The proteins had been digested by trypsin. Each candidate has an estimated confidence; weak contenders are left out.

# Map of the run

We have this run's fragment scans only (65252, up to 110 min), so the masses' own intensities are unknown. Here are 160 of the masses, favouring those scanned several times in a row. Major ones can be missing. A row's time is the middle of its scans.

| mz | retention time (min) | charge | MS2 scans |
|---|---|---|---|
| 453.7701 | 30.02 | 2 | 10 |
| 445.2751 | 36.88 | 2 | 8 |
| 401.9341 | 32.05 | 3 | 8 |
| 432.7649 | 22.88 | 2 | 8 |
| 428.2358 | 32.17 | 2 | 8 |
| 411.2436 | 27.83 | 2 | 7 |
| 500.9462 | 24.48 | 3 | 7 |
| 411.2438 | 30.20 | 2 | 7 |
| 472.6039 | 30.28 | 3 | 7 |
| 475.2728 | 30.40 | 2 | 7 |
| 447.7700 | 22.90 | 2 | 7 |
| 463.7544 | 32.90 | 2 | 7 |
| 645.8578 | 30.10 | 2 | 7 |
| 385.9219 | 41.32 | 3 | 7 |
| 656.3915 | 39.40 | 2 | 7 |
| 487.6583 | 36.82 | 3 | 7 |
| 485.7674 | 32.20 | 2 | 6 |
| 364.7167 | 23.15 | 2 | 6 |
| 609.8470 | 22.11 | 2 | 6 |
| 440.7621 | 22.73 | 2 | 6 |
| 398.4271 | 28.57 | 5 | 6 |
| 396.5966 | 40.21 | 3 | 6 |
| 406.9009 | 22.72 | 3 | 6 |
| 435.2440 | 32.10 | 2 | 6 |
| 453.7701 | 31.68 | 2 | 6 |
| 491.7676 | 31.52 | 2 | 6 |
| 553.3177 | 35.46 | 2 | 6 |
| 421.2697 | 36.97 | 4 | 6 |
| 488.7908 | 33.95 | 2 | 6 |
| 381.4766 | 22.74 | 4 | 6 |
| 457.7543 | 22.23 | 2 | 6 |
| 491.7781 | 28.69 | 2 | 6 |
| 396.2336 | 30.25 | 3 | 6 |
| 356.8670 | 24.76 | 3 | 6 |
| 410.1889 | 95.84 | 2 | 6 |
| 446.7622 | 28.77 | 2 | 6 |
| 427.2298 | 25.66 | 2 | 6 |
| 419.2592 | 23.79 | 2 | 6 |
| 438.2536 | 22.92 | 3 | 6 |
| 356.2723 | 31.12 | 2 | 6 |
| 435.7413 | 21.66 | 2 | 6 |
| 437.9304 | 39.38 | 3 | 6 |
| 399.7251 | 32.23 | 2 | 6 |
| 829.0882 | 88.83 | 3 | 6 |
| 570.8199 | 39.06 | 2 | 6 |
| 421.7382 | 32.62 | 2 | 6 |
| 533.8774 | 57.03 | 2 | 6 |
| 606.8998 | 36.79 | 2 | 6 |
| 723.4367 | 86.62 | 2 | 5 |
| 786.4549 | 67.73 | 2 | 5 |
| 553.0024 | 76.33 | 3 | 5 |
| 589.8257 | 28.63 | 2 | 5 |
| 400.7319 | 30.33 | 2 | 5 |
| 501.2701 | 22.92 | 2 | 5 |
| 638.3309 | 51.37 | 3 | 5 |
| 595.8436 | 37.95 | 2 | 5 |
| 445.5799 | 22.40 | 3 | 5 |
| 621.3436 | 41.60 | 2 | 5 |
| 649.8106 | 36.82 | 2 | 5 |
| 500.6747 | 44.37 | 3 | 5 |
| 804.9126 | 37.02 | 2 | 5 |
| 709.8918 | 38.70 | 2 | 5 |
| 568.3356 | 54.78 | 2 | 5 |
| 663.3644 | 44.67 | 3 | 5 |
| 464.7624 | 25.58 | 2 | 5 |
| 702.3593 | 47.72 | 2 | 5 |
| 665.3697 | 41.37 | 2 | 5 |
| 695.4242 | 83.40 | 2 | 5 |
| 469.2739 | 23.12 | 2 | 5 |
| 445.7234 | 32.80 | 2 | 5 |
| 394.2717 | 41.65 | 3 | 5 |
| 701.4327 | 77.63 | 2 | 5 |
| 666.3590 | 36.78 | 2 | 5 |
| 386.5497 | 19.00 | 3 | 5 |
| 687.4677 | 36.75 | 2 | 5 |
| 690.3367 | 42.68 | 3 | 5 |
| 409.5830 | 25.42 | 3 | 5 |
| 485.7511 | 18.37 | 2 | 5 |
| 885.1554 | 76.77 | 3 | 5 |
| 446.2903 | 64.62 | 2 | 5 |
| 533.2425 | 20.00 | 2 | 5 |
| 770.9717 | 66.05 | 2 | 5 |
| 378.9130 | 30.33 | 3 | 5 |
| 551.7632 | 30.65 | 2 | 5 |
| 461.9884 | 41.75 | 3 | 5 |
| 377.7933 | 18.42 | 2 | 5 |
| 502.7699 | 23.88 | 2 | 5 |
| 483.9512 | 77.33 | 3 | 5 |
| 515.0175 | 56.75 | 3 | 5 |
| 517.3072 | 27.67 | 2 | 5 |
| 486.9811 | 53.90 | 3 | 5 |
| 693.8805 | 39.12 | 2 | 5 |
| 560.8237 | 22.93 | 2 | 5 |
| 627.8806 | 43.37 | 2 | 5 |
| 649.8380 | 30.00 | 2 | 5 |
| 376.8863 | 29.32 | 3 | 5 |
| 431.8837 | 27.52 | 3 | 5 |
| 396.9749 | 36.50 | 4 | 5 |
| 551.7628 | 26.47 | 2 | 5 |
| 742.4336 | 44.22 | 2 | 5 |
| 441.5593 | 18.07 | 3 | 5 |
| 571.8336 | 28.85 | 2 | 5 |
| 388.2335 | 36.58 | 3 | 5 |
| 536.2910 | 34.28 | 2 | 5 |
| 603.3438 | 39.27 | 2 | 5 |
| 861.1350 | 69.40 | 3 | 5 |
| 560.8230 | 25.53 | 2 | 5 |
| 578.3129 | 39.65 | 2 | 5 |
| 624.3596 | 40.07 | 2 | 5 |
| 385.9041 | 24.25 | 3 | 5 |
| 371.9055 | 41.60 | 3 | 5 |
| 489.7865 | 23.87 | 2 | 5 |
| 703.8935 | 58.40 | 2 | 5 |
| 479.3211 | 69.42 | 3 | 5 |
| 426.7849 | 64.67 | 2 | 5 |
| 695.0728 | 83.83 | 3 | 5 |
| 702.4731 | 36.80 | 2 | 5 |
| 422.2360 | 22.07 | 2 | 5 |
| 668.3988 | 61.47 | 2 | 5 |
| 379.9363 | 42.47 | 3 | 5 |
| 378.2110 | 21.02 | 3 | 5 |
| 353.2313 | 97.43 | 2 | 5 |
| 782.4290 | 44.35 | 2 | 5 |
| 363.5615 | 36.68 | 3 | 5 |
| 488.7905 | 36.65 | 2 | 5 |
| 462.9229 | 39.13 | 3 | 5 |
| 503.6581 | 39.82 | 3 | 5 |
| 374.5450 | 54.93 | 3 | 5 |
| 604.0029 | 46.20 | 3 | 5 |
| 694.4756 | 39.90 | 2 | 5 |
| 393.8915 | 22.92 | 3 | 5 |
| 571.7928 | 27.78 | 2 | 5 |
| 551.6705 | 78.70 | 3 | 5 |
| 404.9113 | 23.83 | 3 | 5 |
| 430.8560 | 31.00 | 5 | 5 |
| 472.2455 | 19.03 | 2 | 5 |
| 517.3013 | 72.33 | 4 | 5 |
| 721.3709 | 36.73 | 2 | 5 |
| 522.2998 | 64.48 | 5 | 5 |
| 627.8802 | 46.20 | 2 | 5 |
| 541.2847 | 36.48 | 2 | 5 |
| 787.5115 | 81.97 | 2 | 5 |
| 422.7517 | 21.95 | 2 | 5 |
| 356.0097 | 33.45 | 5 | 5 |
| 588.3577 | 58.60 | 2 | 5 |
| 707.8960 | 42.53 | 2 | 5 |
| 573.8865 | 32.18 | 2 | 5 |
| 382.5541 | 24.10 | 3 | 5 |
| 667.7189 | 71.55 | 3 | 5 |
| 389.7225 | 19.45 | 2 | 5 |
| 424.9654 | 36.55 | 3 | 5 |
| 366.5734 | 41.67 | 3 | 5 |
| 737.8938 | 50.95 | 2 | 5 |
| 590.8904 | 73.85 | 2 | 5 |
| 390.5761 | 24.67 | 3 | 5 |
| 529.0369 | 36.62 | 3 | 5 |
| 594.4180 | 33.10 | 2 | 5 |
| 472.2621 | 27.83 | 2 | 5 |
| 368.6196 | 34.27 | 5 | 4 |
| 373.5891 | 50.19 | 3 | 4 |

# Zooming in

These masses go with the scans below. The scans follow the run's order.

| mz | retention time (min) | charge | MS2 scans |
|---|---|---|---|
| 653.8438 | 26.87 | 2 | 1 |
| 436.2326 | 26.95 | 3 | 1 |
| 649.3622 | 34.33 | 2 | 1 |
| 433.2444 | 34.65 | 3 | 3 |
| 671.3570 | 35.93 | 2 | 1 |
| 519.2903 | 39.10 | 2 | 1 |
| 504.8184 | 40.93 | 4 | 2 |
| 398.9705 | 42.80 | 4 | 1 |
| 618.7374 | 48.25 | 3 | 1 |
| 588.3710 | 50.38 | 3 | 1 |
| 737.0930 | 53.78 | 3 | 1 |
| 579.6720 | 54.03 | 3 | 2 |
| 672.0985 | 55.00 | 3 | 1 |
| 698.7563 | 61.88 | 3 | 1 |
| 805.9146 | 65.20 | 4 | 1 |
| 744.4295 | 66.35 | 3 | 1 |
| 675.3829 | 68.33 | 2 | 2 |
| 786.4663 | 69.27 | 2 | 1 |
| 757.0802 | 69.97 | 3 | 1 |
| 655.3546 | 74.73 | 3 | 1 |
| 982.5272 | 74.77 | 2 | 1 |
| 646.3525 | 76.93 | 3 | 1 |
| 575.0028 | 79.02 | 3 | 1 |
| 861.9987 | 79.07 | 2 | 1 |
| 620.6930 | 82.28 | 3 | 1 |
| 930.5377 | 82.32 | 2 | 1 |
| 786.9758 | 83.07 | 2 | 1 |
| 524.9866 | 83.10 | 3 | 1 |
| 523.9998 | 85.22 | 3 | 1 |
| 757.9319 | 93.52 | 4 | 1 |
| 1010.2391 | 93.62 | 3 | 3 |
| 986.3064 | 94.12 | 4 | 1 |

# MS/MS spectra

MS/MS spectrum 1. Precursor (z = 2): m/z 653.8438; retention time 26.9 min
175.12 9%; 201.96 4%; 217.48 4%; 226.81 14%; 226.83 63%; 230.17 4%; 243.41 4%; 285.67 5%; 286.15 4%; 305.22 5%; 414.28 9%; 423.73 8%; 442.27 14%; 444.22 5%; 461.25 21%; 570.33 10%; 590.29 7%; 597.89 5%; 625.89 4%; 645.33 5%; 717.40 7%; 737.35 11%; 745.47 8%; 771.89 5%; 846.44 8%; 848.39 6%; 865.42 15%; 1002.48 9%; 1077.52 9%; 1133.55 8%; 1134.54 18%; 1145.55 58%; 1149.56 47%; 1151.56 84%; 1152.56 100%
Potential peptides:
  [TMTpro]-HQFETGQR, probability 99%
Fragment matches: 175.12 is y1, 286.15 is y2-NH3, 305.22 is cleaved tag, 414.28 is a1, 423.73 is b4++, 442.27 is b1, 444.22 is y4-NH3, 461.25 is y4, 570.33 is b2, 590.29 is y5, 645.33 is prec-NH3++, 717.40 is b3, 737.35 is y6, 846.44 is b4, 848.39 is y7-NH3, 865.42 is y7

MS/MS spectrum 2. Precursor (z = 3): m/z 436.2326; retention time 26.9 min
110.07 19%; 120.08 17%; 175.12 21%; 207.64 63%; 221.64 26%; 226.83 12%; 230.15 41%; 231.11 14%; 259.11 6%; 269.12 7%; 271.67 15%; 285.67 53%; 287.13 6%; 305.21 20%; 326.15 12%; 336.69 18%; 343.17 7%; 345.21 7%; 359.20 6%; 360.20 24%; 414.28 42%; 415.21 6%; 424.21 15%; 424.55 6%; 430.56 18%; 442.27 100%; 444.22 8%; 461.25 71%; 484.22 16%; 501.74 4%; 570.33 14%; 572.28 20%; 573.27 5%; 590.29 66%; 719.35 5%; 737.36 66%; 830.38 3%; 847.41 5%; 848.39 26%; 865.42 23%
The same neutral mass as scan 1, at another charge and at about the same time. Shared peaks include that scan's b1, b2, y1, y4, y5, y6 and y7.
Potential peptides:
  [TMTpro]-HQFETGQR, probability 99%
Fragment matches: 110.07 is immonium H, 120.08 is immonium F, 175.12 is y1, 221.64 is b1++, 285.67 is b2++, 287.13 is y5-NH3++, 305.21 is cleaved tag, 343.17 is y3-NH3, 359.20 is b3++, 360.20 is y3, 414.28 is a1, 415.21 is b4-NH3++, 424.21 is y7-H2O++, 430.56 is prec-NH3+++, 442.27 is b1, 444.22 is y4-NH3, 461.25 is y4, 570.33 is b2, 572.28 is y5-H2O, 590.29 is y5, 719.35 is y6-H2O, 737.36 is y6, 847.41 is y7-H2O, 848.39 is y7-NH3, 865.42 is y7

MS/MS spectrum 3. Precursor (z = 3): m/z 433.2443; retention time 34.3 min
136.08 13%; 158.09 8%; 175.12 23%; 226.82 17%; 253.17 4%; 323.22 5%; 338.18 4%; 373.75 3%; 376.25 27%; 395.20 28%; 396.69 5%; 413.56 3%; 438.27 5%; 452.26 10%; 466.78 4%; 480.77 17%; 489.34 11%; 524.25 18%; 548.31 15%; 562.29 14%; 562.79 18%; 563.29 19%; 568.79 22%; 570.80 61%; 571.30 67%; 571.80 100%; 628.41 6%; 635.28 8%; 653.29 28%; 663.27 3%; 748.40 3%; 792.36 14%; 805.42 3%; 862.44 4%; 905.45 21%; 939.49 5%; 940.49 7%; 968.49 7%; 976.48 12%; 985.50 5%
Potential peptides:
  [TMTpro]-ALREEGYR, probability 99%
Fragment matches: 136.08 is immonium Y, 158.09 is y1-NH3, 175.12 is y1, 323.22 is b3++, 338.18 is y2, 376.25 is b1, 395.20 is y3, 396.69 is y6-NH3++, 452.26 is b5++, 480.77 is b6++, 489.34 is b2, 524.25 is y4, 628.41 is b3-NH3, 635.28 is y5-H2O, 653.29 is y5, 792.36 is y6-NH3, 905.45 is y7-NH3

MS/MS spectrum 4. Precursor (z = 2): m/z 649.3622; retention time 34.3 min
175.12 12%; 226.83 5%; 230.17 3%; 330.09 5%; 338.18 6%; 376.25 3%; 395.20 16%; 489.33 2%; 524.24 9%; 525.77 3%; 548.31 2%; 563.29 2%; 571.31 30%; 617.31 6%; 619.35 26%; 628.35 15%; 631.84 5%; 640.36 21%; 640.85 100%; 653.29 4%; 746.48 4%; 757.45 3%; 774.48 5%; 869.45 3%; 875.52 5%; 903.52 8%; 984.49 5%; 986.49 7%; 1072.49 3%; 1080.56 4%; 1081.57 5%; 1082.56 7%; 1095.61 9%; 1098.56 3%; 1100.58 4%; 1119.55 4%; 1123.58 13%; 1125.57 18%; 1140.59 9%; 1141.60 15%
The same neutral mass as scan 3, at another charge and at about the same time. Recurring here: scan 3's b1, b2, y1, y2, y3, y4 and y5.
Potential peptides:
  [TMTpro]-ALREEGYR, probability 99%
Fragment matches: 175.12 is y1, 338.18 is y2, 376.25 is b1, 395.20 is y3, 489.33 is b2, 524.24 is y4, 640.36 is prec-H2O++, 640.85 is prec-NH3++, 653.29 is y5, 746.48 is a4, 757.45 is b4-NH3, 774.48 is b4, 875.52 is a5, 903.52 is b5

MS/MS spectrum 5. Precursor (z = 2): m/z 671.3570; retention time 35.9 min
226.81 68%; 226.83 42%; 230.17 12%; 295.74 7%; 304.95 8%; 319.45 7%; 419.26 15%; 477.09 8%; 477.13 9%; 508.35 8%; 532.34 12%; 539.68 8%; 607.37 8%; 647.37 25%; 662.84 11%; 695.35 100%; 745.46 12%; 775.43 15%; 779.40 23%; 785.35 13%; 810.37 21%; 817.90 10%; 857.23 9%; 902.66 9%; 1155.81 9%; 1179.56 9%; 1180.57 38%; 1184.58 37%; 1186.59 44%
Potential peptides:
  [TMTpro]-NLN[Deamidated]QYQTR, probability 98%
Fragment matches: 419.26 is b1, 532.34 is b2, 647.37 is b3, 662.84 is prec-NH3++, 695.35 is y5, 775.43 is b4, 810.37 is y6

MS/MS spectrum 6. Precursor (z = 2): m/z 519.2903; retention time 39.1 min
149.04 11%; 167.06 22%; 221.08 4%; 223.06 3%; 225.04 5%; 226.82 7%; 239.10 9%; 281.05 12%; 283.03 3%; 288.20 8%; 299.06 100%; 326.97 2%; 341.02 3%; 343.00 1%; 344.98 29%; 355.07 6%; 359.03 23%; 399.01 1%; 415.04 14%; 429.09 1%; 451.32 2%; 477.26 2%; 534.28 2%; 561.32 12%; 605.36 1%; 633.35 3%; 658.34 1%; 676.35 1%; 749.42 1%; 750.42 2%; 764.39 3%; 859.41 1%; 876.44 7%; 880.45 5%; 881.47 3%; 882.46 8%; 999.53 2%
Potential peptides:
  [TMTpro]-GN[Deamidated]GVMVR, probability 90%
Fragment matches: 477.26 is b2, 534.28 is b3, 561.32 is y5, 605.36 is a4, 633.35 is b4, 676.35 is y6, 764.39 is b5

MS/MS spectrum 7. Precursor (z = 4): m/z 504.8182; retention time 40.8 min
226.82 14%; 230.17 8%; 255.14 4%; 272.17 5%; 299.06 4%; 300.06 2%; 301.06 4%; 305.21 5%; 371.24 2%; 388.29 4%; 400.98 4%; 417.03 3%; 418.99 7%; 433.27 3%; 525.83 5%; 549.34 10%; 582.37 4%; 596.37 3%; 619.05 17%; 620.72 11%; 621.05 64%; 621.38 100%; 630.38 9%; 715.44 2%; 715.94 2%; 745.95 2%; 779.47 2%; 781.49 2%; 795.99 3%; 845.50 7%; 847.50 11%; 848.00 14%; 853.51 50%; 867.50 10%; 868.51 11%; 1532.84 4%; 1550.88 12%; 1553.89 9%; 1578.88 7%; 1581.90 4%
Potential peptides:
  [TMTpro]-QANK[TMTpro]YK[TMTpro]VPR, probability 90%
Fragment matches: 255.14 is y2-NH3, 272.17 is y2, 305.21 is cleaved tag, 371.24 is y3, 433.27 is b1, 525.83 is b4++, 549.34 is b6+++, 582.37 is b7+++

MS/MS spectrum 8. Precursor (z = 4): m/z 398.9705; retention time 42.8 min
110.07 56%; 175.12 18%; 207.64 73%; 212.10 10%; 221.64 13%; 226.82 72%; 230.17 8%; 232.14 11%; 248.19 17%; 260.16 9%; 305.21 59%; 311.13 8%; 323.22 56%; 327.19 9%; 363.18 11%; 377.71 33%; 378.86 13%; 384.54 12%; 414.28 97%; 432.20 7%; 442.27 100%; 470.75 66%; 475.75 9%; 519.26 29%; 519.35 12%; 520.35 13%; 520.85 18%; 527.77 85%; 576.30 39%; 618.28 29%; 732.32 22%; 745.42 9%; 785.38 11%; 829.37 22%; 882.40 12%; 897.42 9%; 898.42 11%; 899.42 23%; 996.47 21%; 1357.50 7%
Potential peptides: unassigned

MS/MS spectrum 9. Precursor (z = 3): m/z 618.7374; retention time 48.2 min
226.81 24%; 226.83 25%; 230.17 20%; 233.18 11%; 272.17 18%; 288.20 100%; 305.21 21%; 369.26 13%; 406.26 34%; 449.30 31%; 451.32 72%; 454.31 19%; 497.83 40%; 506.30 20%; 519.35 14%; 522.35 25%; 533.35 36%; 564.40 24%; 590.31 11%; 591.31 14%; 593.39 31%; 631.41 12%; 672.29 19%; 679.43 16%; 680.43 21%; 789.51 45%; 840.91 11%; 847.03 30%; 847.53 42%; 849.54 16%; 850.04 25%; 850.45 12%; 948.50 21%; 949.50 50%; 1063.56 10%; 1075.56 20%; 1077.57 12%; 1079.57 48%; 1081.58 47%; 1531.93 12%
Potential peptides:
  [TMTpro]-K[TMTpro]VASAPVAAK[TMTpro], probability 99%
Fragment matches: 305.21 is cleaved tag, 369.26 is b1++, 451.32 is y1, 454.31 is b3++, 497.83 is b4++, 522.35 is y2, 533.35 is b5++, 593.39 is y3, 631.41 is b7++, 789.51 is y5

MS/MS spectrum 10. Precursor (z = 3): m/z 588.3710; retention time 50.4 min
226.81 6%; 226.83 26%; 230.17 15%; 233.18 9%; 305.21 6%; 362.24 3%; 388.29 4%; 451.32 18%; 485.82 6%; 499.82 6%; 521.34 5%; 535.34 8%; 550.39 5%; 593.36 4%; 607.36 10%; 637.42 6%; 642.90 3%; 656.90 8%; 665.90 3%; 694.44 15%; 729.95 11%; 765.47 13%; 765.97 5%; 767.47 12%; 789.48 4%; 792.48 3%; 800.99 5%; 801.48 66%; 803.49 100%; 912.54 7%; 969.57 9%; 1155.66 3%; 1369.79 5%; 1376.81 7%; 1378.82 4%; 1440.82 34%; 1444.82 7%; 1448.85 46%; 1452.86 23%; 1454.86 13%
Potential peptides:
  [TMTpro]-GK[TMTpro]GFAGSVK[TMTpro], probability 99%
Fragment matches: 305.21 is cleaved tag, 362.24 is b1, 451.32 is y1, 499.82 is b4++, 535.34 is b5++, 550.39 is y2, 607.36 is b7++, 637.42 is y3, 656.90 is b8++, 694.44 is y4, 765.47 is y5, 912.54 is y6, 969.57 is y7

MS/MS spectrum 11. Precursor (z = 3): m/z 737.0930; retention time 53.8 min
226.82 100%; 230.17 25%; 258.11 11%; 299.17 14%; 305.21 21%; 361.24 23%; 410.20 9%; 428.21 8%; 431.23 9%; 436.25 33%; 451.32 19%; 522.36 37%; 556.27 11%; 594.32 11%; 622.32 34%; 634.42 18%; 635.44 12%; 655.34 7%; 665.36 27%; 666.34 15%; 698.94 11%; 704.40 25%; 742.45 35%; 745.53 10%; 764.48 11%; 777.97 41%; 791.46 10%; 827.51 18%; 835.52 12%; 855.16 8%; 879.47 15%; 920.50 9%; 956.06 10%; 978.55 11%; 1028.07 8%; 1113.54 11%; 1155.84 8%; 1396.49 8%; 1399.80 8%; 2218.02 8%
Potential peptides:
  AVQEQVASEK[TMTpro]AELAK[TMTpro], probability 99%
Fragment matches: 299.17 is b3, 305.21 is cleaved tag, 410.20 is b4-H2O, 428.21 is b4, 451.32 is y1, 522.36 is y2, 556.27 is b5, 634.42 is y6++, 635.44 is y3, 655.34 is b6, 698.94 is y7++, 742.45 is y8++, 764.48 is y4, 777.97 is y9++, 827.51 is y10++, 835.52 is y5, 956.06 is y12++

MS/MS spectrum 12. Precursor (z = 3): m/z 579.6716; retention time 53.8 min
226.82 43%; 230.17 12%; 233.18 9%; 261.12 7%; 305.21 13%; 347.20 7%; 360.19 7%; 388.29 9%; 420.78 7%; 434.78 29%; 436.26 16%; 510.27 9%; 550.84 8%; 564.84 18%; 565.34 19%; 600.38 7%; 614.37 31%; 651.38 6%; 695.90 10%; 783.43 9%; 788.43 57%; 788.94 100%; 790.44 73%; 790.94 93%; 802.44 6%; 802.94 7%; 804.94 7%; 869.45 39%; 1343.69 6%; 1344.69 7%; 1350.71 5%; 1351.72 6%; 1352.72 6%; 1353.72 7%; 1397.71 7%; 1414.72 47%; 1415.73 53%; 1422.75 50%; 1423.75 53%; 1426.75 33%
Potential peptides:
  [TMTpro]-MK[TMTpro]PYVYTAR, probability 99%
Fragment matches: 305.21 is cleaved tag, 347.20 is y3, 434.78 is b2++, 436.26 is b1, 510.27 is y4, 564.84 is b4++, 565.34 is b4++ 13C, 614.37 is b5++, 651.38 is y8++, 695.90 is b6++, 869.45 is y7

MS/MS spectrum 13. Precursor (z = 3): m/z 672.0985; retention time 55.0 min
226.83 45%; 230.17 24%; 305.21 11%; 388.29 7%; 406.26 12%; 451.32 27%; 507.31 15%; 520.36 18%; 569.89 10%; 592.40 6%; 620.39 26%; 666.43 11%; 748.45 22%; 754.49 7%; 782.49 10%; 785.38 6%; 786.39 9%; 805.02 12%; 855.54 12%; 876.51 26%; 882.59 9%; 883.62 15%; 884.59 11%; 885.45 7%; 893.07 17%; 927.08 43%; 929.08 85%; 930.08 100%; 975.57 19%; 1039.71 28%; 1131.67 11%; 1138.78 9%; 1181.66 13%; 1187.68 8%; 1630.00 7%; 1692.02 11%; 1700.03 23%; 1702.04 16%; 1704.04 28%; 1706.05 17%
Potential peptides:
  [TMTpro]-TTLQQVGVK[TMTpro]K[TMTpro], probability 99%
Fragment matches: 305.21 is cleaved tag, 406.26 is b1, 451.32 is y1, 507.31 is b2, 520.36 is y4++, 569.89 is y5++, 592.40 is a3, 620.39 is b3, 666.43 is prec-NH3+++, 748.45 is b4, 754.49 is y8++, 782.49 is b9++, 805.02 is y9++, 876.51 is b5, 883.62 is y2, 975.57 is b6, 1039.71 is y4, 1131.67 is b8, 1138.78 is y5

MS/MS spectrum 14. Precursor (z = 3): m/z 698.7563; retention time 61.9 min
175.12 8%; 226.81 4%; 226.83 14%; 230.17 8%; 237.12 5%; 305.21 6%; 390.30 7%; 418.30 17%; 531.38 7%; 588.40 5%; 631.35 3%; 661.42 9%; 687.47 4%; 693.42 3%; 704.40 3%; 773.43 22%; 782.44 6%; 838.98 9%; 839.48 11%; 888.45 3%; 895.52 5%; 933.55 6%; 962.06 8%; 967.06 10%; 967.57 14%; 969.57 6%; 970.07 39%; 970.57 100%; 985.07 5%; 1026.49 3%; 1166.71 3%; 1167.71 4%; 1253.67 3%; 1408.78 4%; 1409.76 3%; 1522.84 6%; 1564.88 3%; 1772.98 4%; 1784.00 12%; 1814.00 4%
Potential peptides:
  [TMTpro]-IIGVSK[TMTpro]DAAGNTALR, probability 99%
Fragment matches: 175.12 is y1, 305.21 is cleaved tag, 390.30 is a1, 418.30 is b1, 531.38 is b2, 588.40 is b3, 631.35 is y6, 661.42 is b7++, 687.47 is b4, 704.40 is y11++, 773.43 is y8, 782.44 is y13++, 838.98 is y14++, 839.48 is y14++ 13C, 888.45 is y9, 895.52 is b13-NH3++

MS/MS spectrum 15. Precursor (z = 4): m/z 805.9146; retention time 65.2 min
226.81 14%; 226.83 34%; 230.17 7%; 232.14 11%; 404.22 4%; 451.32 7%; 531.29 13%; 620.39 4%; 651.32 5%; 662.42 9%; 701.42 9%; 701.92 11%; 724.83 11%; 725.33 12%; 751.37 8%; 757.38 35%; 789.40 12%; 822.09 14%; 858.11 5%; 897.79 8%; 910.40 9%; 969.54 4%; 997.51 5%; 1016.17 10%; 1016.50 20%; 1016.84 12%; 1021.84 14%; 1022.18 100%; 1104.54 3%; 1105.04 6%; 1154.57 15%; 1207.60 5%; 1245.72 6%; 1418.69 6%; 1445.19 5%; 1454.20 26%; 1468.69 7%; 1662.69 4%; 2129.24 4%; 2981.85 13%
Potential peptides:
  [TMTpro]-GSSDRYFQ[Deamidated]SDNAADK[TMTpro]LVPEGIEGR, probability 75%
  [TMTpro]-GSSDRYFQSDN[Deamidated]AADK[TMTpro]LVPEGIEGR, probability 5%
  something unlisted, probability 20%
These differ only in where the modification sits.
Fragment matches, assuming the first: 232.14 is y2, 404.22 is b5++, 531.29 is y5, 651.32 is b4, 701.42 is y10++, 701.92 is y10++ 13C, 724.83 is b10++, 725.33 is b10++ 13C, 751.37 is b15+++, 757.38 is y7, 822.09 is b17+++, 910.40 is b14++, 969.54 is y9, 1016.17 is b23+++, 1207.60 is y19++

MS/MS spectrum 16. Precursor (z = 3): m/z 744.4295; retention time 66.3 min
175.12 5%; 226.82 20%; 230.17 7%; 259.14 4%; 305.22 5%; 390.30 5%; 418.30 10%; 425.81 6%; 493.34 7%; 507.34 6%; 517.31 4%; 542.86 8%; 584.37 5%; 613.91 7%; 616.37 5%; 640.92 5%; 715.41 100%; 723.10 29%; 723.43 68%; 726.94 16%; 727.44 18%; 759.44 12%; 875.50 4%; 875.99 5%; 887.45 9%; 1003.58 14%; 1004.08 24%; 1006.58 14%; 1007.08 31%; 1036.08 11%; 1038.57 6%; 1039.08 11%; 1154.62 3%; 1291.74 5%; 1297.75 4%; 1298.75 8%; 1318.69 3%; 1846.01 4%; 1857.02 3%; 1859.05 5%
Potential peptides:
  [TMTpro]-IK[TMTpro]YAM[Oxidation]IGDPTGALTR, probability 99%
Fragment matches: 175.12 is y1, 259.14 is y2-NH3, 305.22 is cleaved tag, 390.30 is a1, 418.30 is b1, 425.81 is b2++, 507.34 is b3++, 517.31 is y5, 542.86 is b4++, 616.37 is b5++, 715.41 is y7, 723.10 is prec-CH4SO+++, 723.43 is prec-CH4SO+++ 13C, 887.45 is y9, 1154.62 is y12-CH4SO

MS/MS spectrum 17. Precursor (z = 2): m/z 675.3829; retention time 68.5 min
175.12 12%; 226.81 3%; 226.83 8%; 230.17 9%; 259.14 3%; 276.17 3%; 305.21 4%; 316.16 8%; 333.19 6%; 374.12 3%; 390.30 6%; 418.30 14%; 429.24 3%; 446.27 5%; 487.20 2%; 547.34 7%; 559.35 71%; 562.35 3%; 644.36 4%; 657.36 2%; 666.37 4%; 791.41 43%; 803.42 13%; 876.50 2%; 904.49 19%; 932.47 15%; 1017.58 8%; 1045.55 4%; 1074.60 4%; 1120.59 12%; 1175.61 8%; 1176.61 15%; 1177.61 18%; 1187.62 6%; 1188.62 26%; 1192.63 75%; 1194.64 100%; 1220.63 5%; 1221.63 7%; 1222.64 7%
Potential peptides:
  [TMTpro]-IEEDLLGTR, probability 99%
Fragment matches: 175.12 is y1, 259.14 is y2-NH3, 276.17 is y2, 305.21 is cleaved tag, 316.16 is y3-NH3, 333.19 is y3, 374.12 is internal EED, 390.30 is a1, 418.30 is b1, 429.24 is y4-NH3, 446.27 is y4, 487.20 is internal EEDL, 547.34 is b2, 559.35 is y5, 657.36 is y6-NH3, 666.37 is prec-H2O++, 791.41 is b4, 803.42 is y7, 876.50 is a5, 904.49 is b5, 932.47 is y8, 1017.58 is b6, 1074.60 is b7

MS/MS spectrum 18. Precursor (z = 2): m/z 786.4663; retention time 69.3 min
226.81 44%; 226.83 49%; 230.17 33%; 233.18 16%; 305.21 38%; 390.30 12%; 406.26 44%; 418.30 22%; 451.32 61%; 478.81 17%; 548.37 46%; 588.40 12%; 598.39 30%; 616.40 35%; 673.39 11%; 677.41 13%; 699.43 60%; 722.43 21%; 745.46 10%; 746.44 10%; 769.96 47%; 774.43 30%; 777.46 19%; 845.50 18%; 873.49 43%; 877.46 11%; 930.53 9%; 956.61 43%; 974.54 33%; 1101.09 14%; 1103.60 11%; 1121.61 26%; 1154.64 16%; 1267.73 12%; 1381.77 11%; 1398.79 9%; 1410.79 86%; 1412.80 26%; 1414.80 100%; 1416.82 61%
Potential peptides:
  [TMTpro]-IN[Ammonia-loss]GTTVTFK[TMTpro], probability 70%
  something unlisted, probability 30%
Fragment matches: 305.21 is cleaved tag, 390.30 is a1, 418.30 is b1, 451.32 is y1, 598.39 is y2, 673.39 is b4, 699.43 is y3, 774.43 is b5, 777.46 is prec-H2O++, 845.50 is a6, 873.49 is b6, 974.54 is b7, 1103.60 is b8-H2O, 1121.61 is b8, 1154.64 is y8

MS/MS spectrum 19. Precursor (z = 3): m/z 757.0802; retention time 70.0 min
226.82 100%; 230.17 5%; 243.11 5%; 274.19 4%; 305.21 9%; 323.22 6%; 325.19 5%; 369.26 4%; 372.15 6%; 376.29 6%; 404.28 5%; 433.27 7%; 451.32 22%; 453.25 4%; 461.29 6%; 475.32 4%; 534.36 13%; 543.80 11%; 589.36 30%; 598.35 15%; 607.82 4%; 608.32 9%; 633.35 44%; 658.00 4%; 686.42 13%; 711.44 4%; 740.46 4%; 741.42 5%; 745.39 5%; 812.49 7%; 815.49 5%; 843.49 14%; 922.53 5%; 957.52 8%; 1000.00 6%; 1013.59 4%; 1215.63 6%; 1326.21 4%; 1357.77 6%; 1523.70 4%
Potential peptides:
  [TMTpro]-QAEPINQ[Deamidated]EIETLM[Oxidation]K[TMTpro], probability 75%
  [TMTpro]-QAEPIN[Deamidated]QEIETLM[Oxidation]K[TMTpro], probability 10%
  something unlisted, probability 15%
Fragment matches, assuming the first: 305.21 is cleaved tag, 325.19 is internal PIN, 433.27 is b1, 451.32 is y1, 534.36 is y2-CH4SO, 598.35 is y2, 633.35 is b3, 711.44 is y3, 812.49 is y4, 843.49 is b5, 957.52 is b6, 1215.63 is b8

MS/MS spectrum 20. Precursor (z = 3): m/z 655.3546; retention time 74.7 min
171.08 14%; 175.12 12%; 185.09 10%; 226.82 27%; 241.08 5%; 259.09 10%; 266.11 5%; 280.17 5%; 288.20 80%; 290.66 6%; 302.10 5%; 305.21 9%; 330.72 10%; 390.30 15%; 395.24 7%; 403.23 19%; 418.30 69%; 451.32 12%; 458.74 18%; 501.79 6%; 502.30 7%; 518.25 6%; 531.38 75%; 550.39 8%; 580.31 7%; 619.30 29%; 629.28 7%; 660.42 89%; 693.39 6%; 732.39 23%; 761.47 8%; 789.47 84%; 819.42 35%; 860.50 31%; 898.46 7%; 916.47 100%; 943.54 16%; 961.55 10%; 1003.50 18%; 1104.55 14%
Potential peptides:
  [TMTpro]-IIEEATSPSLTDDLR, probability 99%
Fragment matches: 175.12 is y1, 185.09 is internal SP, 241.08 is internal EE-H2O, 259.09 is internal EE, 288.20 is y2, 305.21 is cleaved tag, 390.30 is a1, 403.23 is y3, 418.30 is b1, 458.74 is y8++, 518.25 is y4, 531.38 is b2, 619.30 is y5, 629.28 is internal PSLTDD, 660.42 is b3, 732.39 is y6, 761.47 is a4, 789.47 is b4, 819.42 is y7, 860.50 is b5, 898.46 is y8-H2O, 916.47 is y8, 943.54 is b6-H2O, 961.55 is b6, 1003.50 is y9, 1104.55 is y10

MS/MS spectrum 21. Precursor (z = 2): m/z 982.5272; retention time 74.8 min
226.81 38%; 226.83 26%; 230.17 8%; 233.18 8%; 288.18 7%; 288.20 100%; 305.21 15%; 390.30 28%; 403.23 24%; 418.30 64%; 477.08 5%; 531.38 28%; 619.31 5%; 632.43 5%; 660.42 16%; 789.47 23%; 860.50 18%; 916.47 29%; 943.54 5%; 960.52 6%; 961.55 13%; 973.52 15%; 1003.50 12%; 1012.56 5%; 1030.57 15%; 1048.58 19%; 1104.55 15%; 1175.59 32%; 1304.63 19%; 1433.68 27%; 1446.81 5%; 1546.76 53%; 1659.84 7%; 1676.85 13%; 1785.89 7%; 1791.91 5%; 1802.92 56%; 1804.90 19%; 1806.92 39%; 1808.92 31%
Same neutral mass as scan 20, in a different charge state and at about the same time. Recurring here: scan 20's b5, b6, y2, y3, y5, y8, y9 and y10.
Potential peptides:
  [TMTpro]-IIEEATSPSLTDDLR, probability 99%
Fragment matches: 288.20 is y2, 305.21 is cleaved tag, 390.30 is a1, 403.23 is y3, 418.30 is b1, 531.38 is b2, 619.31 is y5, 632.43 is a3, 660.42 is b3, 789.47 is b4, 860.50 is b5, 916.47 is y8, 943.54 is b6-H2O, 961.55 is b6, 973.52 is prec-H2O++, 1003.50 is y9, 1030.57 is b7-H2O, 1048.58 is b7, 1104.55 is y10, 1175.59 is y11, 1304.63 is y12, 1433.68 is y13, 1446.81 is b11, 1546.76 is y14, 1676.85 is b13

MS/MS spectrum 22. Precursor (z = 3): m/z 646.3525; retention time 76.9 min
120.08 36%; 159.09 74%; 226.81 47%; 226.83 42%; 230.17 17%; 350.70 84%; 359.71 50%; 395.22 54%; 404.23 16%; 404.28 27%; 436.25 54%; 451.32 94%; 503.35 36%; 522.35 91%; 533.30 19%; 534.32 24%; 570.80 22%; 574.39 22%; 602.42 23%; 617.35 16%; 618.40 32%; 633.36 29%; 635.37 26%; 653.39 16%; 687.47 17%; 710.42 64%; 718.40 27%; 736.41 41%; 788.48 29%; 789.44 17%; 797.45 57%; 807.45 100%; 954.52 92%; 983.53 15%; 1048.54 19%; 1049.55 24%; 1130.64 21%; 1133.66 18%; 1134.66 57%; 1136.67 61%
Potential peptides:
  [TMTpro]-SAATTAFWSGMAK[TMTpro], probability 99%
Fragment matches: 120.08 is immonium F, 159.09 is immonium W, 451.32 is y1, 522.35 is y2, 534.32 is b3, 617.35 is b4-H2O, 635.37 is b4, 653.39 is y3, 710.42 is y4, 718.40 is b5-H2O, 736.41 is b5, 789.44 is b6-H2O, 797.45 is y5, 807.45 is b6, 954.52 is b7, 983.53 is y6

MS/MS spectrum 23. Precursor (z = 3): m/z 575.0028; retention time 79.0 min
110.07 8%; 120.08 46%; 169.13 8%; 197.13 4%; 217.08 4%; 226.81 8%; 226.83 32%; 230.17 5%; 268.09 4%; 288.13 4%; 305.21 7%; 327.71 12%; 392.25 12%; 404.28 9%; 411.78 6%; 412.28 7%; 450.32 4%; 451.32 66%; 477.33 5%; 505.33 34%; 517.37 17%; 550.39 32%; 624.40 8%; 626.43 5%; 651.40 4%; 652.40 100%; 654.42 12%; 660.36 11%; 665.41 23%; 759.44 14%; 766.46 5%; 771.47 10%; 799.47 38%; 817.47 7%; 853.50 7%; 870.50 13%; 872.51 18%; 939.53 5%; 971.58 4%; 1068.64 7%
Potential peptides:
  [TMTpro]-SIFFASTDVK[TMTpro], probability 99%
Fragment matches: 120.08 is immonium F, 217.08 is internal TD, 305.21 is cleaved tag, 392.25 is b1, 451.32 is y1, 477.33 is a2, 505.33 is b2, 550.39 is y2, 624.40 is a3, 652.40 is b3, 665.41 is y3, 766.46 is y4, 771.47 is a4, 799.47 is b4, 853.50 is y5, 870.50 is b5, 939.53 is b6-H2O
Probable second peptide in the scan: [TMTpro]-VLHPVLVAEALTR (3+, m/z 574.69): 517.37 is b2, 654.42 is b3, 660.36 is y6, 759.44 is y7, 872.51 is y8, 971.58 is y9, 1068.64 is y10

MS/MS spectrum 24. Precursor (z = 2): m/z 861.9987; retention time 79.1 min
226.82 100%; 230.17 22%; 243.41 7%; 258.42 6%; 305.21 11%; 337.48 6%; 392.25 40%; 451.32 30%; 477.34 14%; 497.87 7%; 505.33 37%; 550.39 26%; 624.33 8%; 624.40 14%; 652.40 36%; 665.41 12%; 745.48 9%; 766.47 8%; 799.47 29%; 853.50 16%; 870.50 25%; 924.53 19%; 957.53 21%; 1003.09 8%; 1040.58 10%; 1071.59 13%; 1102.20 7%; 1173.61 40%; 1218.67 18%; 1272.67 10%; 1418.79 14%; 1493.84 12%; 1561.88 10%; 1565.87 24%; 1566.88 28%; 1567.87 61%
Same neutral mass as scan 23, at another charge and at about the same time. Shared peaks include scan 23's b3, b4, b5, y1, y2, y3, y4 and y5.
Potential peptides:
  [TMTpro]-SIFFASTDVK[TMTpro], probability 99%
Fragment matches: 305.21 is cleaved tag, 392.25 is b1, 451.32 is y1, 477.34 is a2, 505.33 is b2, 550.39 is y2, 624.40 is a3, 652.40 is b3, 665.41 is y3, 766.47 is y4, 799.47 is b4, 853.50 is y5, 870.50 is b5, 924.53 is y6, 957.53 is b6, 1071.59 is y7, 1173.61 is b8, 1218.67 is y8, 1272.67 is b9

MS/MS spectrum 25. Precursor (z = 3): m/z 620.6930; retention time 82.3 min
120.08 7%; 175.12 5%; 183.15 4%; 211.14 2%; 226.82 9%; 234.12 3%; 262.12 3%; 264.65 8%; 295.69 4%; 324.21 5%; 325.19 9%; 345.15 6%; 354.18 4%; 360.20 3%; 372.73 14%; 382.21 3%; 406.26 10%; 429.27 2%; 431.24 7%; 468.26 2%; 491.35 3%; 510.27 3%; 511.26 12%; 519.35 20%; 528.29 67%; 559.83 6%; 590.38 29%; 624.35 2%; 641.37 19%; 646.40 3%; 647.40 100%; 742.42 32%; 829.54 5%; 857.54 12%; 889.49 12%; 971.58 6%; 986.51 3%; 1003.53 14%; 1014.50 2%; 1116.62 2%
Potential peptides:
  [TMTpro]-TLAGPLNFTLPAGQR, probability 99%
Fragment matches: 120.08 is immonium F, 175.12 is y1, 183.15 is internal PL-CO, 211.14 is internal PL, 234.12 is internal NF-CO, 262.12 is internal NF, 264.65 is y5++, 325.19 is internal PLN, 354.18 is internal PAGQ, 360.20 is y3, 382.21 is internal GPLN, 406.26 is b1, 431.24 is y4, 491.35 is a2, 511.26 is y5-NH3, 519.35 is b2, 528.29 is y5, 590.38 is b3, 624.35 is y6-NH3, 641.37 is y6, 647.40 is b4, 742.42 is y7, 829.54 is a6, 857.54 is b6, 889.49 is y8, 971.58 is b7, 986.51 is y9-NH3, 1003.53 is y9, 1116.62 is y10

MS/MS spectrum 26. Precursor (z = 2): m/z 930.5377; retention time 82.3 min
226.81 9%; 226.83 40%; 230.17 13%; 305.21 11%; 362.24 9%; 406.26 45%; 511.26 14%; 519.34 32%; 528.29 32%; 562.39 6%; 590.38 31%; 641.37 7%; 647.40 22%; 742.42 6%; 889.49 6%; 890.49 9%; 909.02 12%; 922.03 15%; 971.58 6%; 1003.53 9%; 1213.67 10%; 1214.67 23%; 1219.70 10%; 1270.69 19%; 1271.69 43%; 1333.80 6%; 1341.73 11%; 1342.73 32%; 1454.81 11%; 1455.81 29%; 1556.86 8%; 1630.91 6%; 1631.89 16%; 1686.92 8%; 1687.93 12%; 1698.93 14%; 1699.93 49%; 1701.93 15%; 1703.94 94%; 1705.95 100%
The same neutral mass as scan 25, in a different charge state and at about the same time. The peaks in common include scan 25's b3, b4, b7, y5, y6, y7, y8 and y9.
Potential peptides:
  [TMTpro]-TLAGPLNFTLPAGQR, probability 99%
Fragment matches: 305.21 is cleaved tag, 406.26 is b1, 511.26 is y5-NH3, 519.34 is b2, 528.29 is y5, 562.39 is a3, 590.38 is b3, 641.37 is y6, 647.40 is b4, 742.42 is y7, 889.49 is y8, 971.58 is b7, 1003.53 is y9, 1213.67 is y11, 1219.70 is b9, 1270.69 is y12, 1341.73 is y13, 1454.81 is y14

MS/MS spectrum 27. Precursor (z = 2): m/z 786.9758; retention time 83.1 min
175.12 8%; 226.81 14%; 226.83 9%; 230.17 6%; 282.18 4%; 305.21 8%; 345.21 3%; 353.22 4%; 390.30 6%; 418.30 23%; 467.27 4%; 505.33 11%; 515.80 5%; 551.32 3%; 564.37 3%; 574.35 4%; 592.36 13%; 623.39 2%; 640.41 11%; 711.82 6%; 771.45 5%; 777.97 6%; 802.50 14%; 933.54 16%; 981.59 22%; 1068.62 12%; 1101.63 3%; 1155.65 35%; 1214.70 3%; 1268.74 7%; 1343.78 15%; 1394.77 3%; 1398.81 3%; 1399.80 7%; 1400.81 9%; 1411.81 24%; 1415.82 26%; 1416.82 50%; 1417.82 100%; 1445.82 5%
Potential peptides:
  [TMTpro]-LSSPIMPAIAIR, probability 99%
Fragment matches: 175.12 is y1, 282.18 is internal PAI, 305.21 is cleaved tag, 353.22 is internal PAIA, 390.30 is a1, 418.30 is b1, 505.33 is b2, 564.37 is a3, 574.35 is b3-H2O, 592.36 is b3, 623.39 is y6-NH3, 640.41 is y6, 771.45 is y7, 777.97 is prec-H2O++, 802.50 is b5, 933.54 is b6, 981.59 is y9, 1068.62 is y10, 1101.63 is b8, 1155.65 is y11, 1214.70 is b9

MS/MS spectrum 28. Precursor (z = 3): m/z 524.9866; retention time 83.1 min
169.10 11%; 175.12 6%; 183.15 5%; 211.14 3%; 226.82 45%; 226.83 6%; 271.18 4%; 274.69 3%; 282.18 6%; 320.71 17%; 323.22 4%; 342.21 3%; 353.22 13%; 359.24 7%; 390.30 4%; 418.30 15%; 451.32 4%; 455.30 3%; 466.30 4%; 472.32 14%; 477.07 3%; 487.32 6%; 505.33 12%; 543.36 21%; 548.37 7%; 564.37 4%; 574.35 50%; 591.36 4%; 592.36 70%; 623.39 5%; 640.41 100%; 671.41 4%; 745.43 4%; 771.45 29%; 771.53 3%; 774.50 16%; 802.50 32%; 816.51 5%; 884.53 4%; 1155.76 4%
Same neutral mass as scan 27, at another charge and at about the same time. Recurring here: scan 27's b1, b2, b3, b5, y1, y6 and y7.
Potential peptides:
  [TMTpro]-LSSPIMPAIAIR, probability 99%
Fragment matches: 169.10 is internal PA, 175.12 is y1, 183.15 is internal PI-CO, 211.14 is internal PI, 271.18 is y2-NH3, 282.18 is internal PAI, 320.71 is y6++, 342.21 is y3-NH3, 353.22 is internal PAIA, 359.24 is y3, 390.30 is a1, 418.30 is b1, 455.30 is y4-NH3, 466.30 is internal PAIAI, 472.32 is y4, 487.32 is b2-H2O, 505.33 is b2, 543.36 is y5, 564.37 is a3, 574.35 is b3-H2O, 592.36 is b3, 623.39 is y6-NH3, 640.41 is y6, 671.41 is b4-H2O, 771.45 is y7, 774.50 is a5, 802.50 is b5, 884.53 is y8

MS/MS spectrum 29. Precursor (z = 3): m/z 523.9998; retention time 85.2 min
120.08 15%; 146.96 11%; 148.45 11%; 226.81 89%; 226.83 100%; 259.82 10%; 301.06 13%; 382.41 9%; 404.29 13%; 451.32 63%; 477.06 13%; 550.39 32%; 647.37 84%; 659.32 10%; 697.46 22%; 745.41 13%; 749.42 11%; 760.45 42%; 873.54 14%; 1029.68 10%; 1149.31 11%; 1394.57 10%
Potential peptides:
  [TMTpro]-VENLLFVK[TMTpro], probability 99%
Fragment matches: 120.08 is immonium F, 451.32 is y1, 550.39 is y2, 647.37 is b3, 697.46 is y3, 760.45 is b4, 873.54 is b5

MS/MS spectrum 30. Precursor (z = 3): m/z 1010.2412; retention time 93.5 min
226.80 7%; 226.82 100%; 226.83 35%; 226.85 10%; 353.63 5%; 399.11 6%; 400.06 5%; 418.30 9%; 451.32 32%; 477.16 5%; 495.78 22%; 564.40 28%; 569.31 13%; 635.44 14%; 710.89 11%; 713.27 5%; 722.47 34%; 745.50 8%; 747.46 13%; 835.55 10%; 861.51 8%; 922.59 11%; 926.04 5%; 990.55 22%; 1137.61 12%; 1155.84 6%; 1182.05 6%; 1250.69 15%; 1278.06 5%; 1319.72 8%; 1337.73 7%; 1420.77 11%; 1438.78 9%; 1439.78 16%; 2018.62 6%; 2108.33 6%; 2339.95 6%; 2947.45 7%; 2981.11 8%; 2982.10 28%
Potential peptides:
  [TMTpro]-ISLENEFLSTPASIAASASLSALK[TMTpro], probability 99%
Fragment matches: 418.30 is b1, 451.32 is y1, 564.40 is y2, 635.44 is y3, 722.47 is y4, 747.46 is b4, 835.55 is y5, 861.51 is b5, 922.59 is y6, 990.55 is b6, 1137.61 is b7, 1250.69 is b8, 1319.72 is b9-H2O, 1337.73 is b9, 1420.77 is b10-H2O, 1438.78 is b10, 1439.78 is b10 13C

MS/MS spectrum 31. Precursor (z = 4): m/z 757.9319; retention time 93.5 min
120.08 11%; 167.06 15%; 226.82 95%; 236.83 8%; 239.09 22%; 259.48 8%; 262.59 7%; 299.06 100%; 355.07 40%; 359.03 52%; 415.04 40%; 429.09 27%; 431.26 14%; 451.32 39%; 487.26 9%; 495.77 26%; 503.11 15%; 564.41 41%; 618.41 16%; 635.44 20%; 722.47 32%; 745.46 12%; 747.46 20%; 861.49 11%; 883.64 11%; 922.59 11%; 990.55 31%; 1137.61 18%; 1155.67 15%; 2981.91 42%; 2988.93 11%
The same neutral mass as scan 30, in a different charge state and at about the same time. Recurring here: scan 30's b4, b6, b7, y1, y2, y3, y4 and y6.
Potential peptides:
  [TMTpro]-ISLENEFLSTPASIAASASLSALK[TMTpro], probability 90%
Fragment matches: 120.08 is immonium F, 451.32 is y1, 564.41 is y2, 618.41 is b3, 635.44 is y3, 722.47 is y4, 747.46 is b4, 922.59 is y6, 990.55 is b6, 1137.61 is b7

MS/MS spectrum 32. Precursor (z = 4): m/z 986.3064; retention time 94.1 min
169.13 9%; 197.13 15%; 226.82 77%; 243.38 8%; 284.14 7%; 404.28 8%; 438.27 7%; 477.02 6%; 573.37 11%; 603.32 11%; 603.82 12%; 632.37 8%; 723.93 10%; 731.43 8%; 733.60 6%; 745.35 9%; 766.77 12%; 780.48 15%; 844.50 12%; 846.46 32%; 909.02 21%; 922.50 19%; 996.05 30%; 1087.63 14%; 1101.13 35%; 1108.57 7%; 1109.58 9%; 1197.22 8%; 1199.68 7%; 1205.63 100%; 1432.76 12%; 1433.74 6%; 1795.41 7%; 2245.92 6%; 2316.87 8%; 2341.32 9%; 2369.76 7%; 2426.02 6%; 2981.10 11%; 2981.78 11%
Potential peptides:
  [TMTpro]-VNNVDPAK[TMTpro]LQESSPLPVLGAVPWSFDLIATR, probability 99%
Fragment matches: 169.13 is internal PV-CO, 197.13 is internal PV, 284.14 is internal PW, 404.28 is b1, 438.27 is internal PVLGA, 573.37 is y5, 603.32 is y10++, 603.82 is y10++ 13C, 632.37 is b3, 723.93 is b8++, 731.43 is b4, 780.48 is b9++, 844.50 is b10++, 846.46 is b5, 909.02 is b11++, 922.50 is y8, 996.05 is b13++, 1101.13 is b15++, 1108.57 is y9, 1109.58 is y9 13C, 1205.63 is y10, 1432.76 is y13

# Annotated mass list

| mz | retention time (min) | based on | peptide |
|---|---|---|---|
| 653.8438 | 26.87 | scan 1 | [TMTpro]-HQFETGQR |
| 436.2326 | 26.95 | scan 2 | [TMTpro]-HQFETGQR |
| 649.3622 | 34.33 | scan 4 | [TMTpro]-ALREEGYR |
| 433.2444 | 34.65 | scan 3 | [TMTpro]-ALREEGYR |
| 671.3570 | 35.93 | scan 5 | [TMTpro]-NLN[Deamidated]QYQTR |
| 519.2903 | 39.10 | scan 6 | [TMTpro]-GN[Deamidated]GVMVR |
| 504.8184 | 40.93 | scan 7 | [TMTpro]-QANK[TMTpro]YK[TMTpro]VPR |
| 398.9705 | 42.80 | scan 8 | no label |
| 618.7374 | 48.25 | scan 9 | [TMTpro]-K[TMTpro]VASAPVAAK[TMTpro] |
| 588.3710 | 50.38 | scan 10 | [TMTpro]-GK[TMTpro]GFAGSVK[TMTpro] |
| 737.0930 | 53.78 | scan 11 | AVQEQVASEK[TMTpro]AELAK[TMTpro] |
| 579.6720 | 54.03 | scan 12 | [TMTpro]-MK[TMTpro]PYVYTAR |
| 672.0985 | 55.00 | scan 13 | [TMTpro]-TTLQQVGVK[TMTpro]K[TMTpro] |
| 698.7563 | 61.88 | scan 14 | [TMTpro]-IIGVSK[TMTpro]DAAGNTALR |
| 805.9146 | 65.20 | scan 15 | [TMTpro]-GSSDRYFQ[Deamidated]SDNAADK[TMTpro]LVPEGIEGR (uncertain) |
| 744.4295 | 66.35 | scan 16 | [TMTpro]-IK[TMTpro]YAM[Oxidation]IGDPTGALTR |
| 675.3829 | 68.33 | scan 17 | [TMTpro]-IEEDLLGTR |
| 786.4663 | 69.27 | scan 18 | [TMTpro]-IN[Ammonia-loss]GTTVTFK[TMTpro] (uncertain) |
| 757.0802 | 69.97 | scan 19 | [TMTpro]-QAEPINQ[Deamidated]EIETLM[Oxidation]K[TMTpro] (uncertain) |
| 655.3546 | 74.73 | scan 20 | [TMTpro]-IIEEATSPSLTDDLR |
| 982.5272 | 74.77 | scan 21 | [TMTpro]-IIEEATSPSLTDDLR |
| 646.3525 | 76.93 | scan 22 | [TMTpro]-SAATTAFWSGMAK[TMTpro] |
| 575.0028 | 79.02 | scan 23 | [TMTpro]-SIFFASTDVK[TMTpro] |
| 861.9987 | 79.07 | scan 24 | [TMTpro]-SIFFASTDVK[TMTpro] |
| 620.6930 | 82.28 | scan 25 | [TMTpro]-TLAGPLNFTLPAGQR |
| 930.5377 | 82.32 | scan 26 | [TMTpro]-TLAGPLNFTLPAGQR |
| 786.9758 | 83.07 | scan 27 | [TMTpro]-LSSPIMPAIAIR |
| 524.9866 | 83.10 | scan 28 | [TMTpro]-LSSPIMPAIAIR |
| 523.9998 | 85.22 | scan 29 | [TMTpro]-VENLLFVK[TMTpro] |
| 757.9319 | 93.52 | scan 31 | [TMTpro]-ISLENEFLSTPASIAASASLSALK[TMTpro] |
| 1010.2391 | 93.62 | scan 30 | [TMTpro]-ISLENEFLSTPASIAASASLSALK[TMTpro] |
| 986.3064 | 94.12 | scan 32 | [TMTpro]-VNNVDPAK[TMTpro]LQESSPLPVLGAVPWSFDLIATR |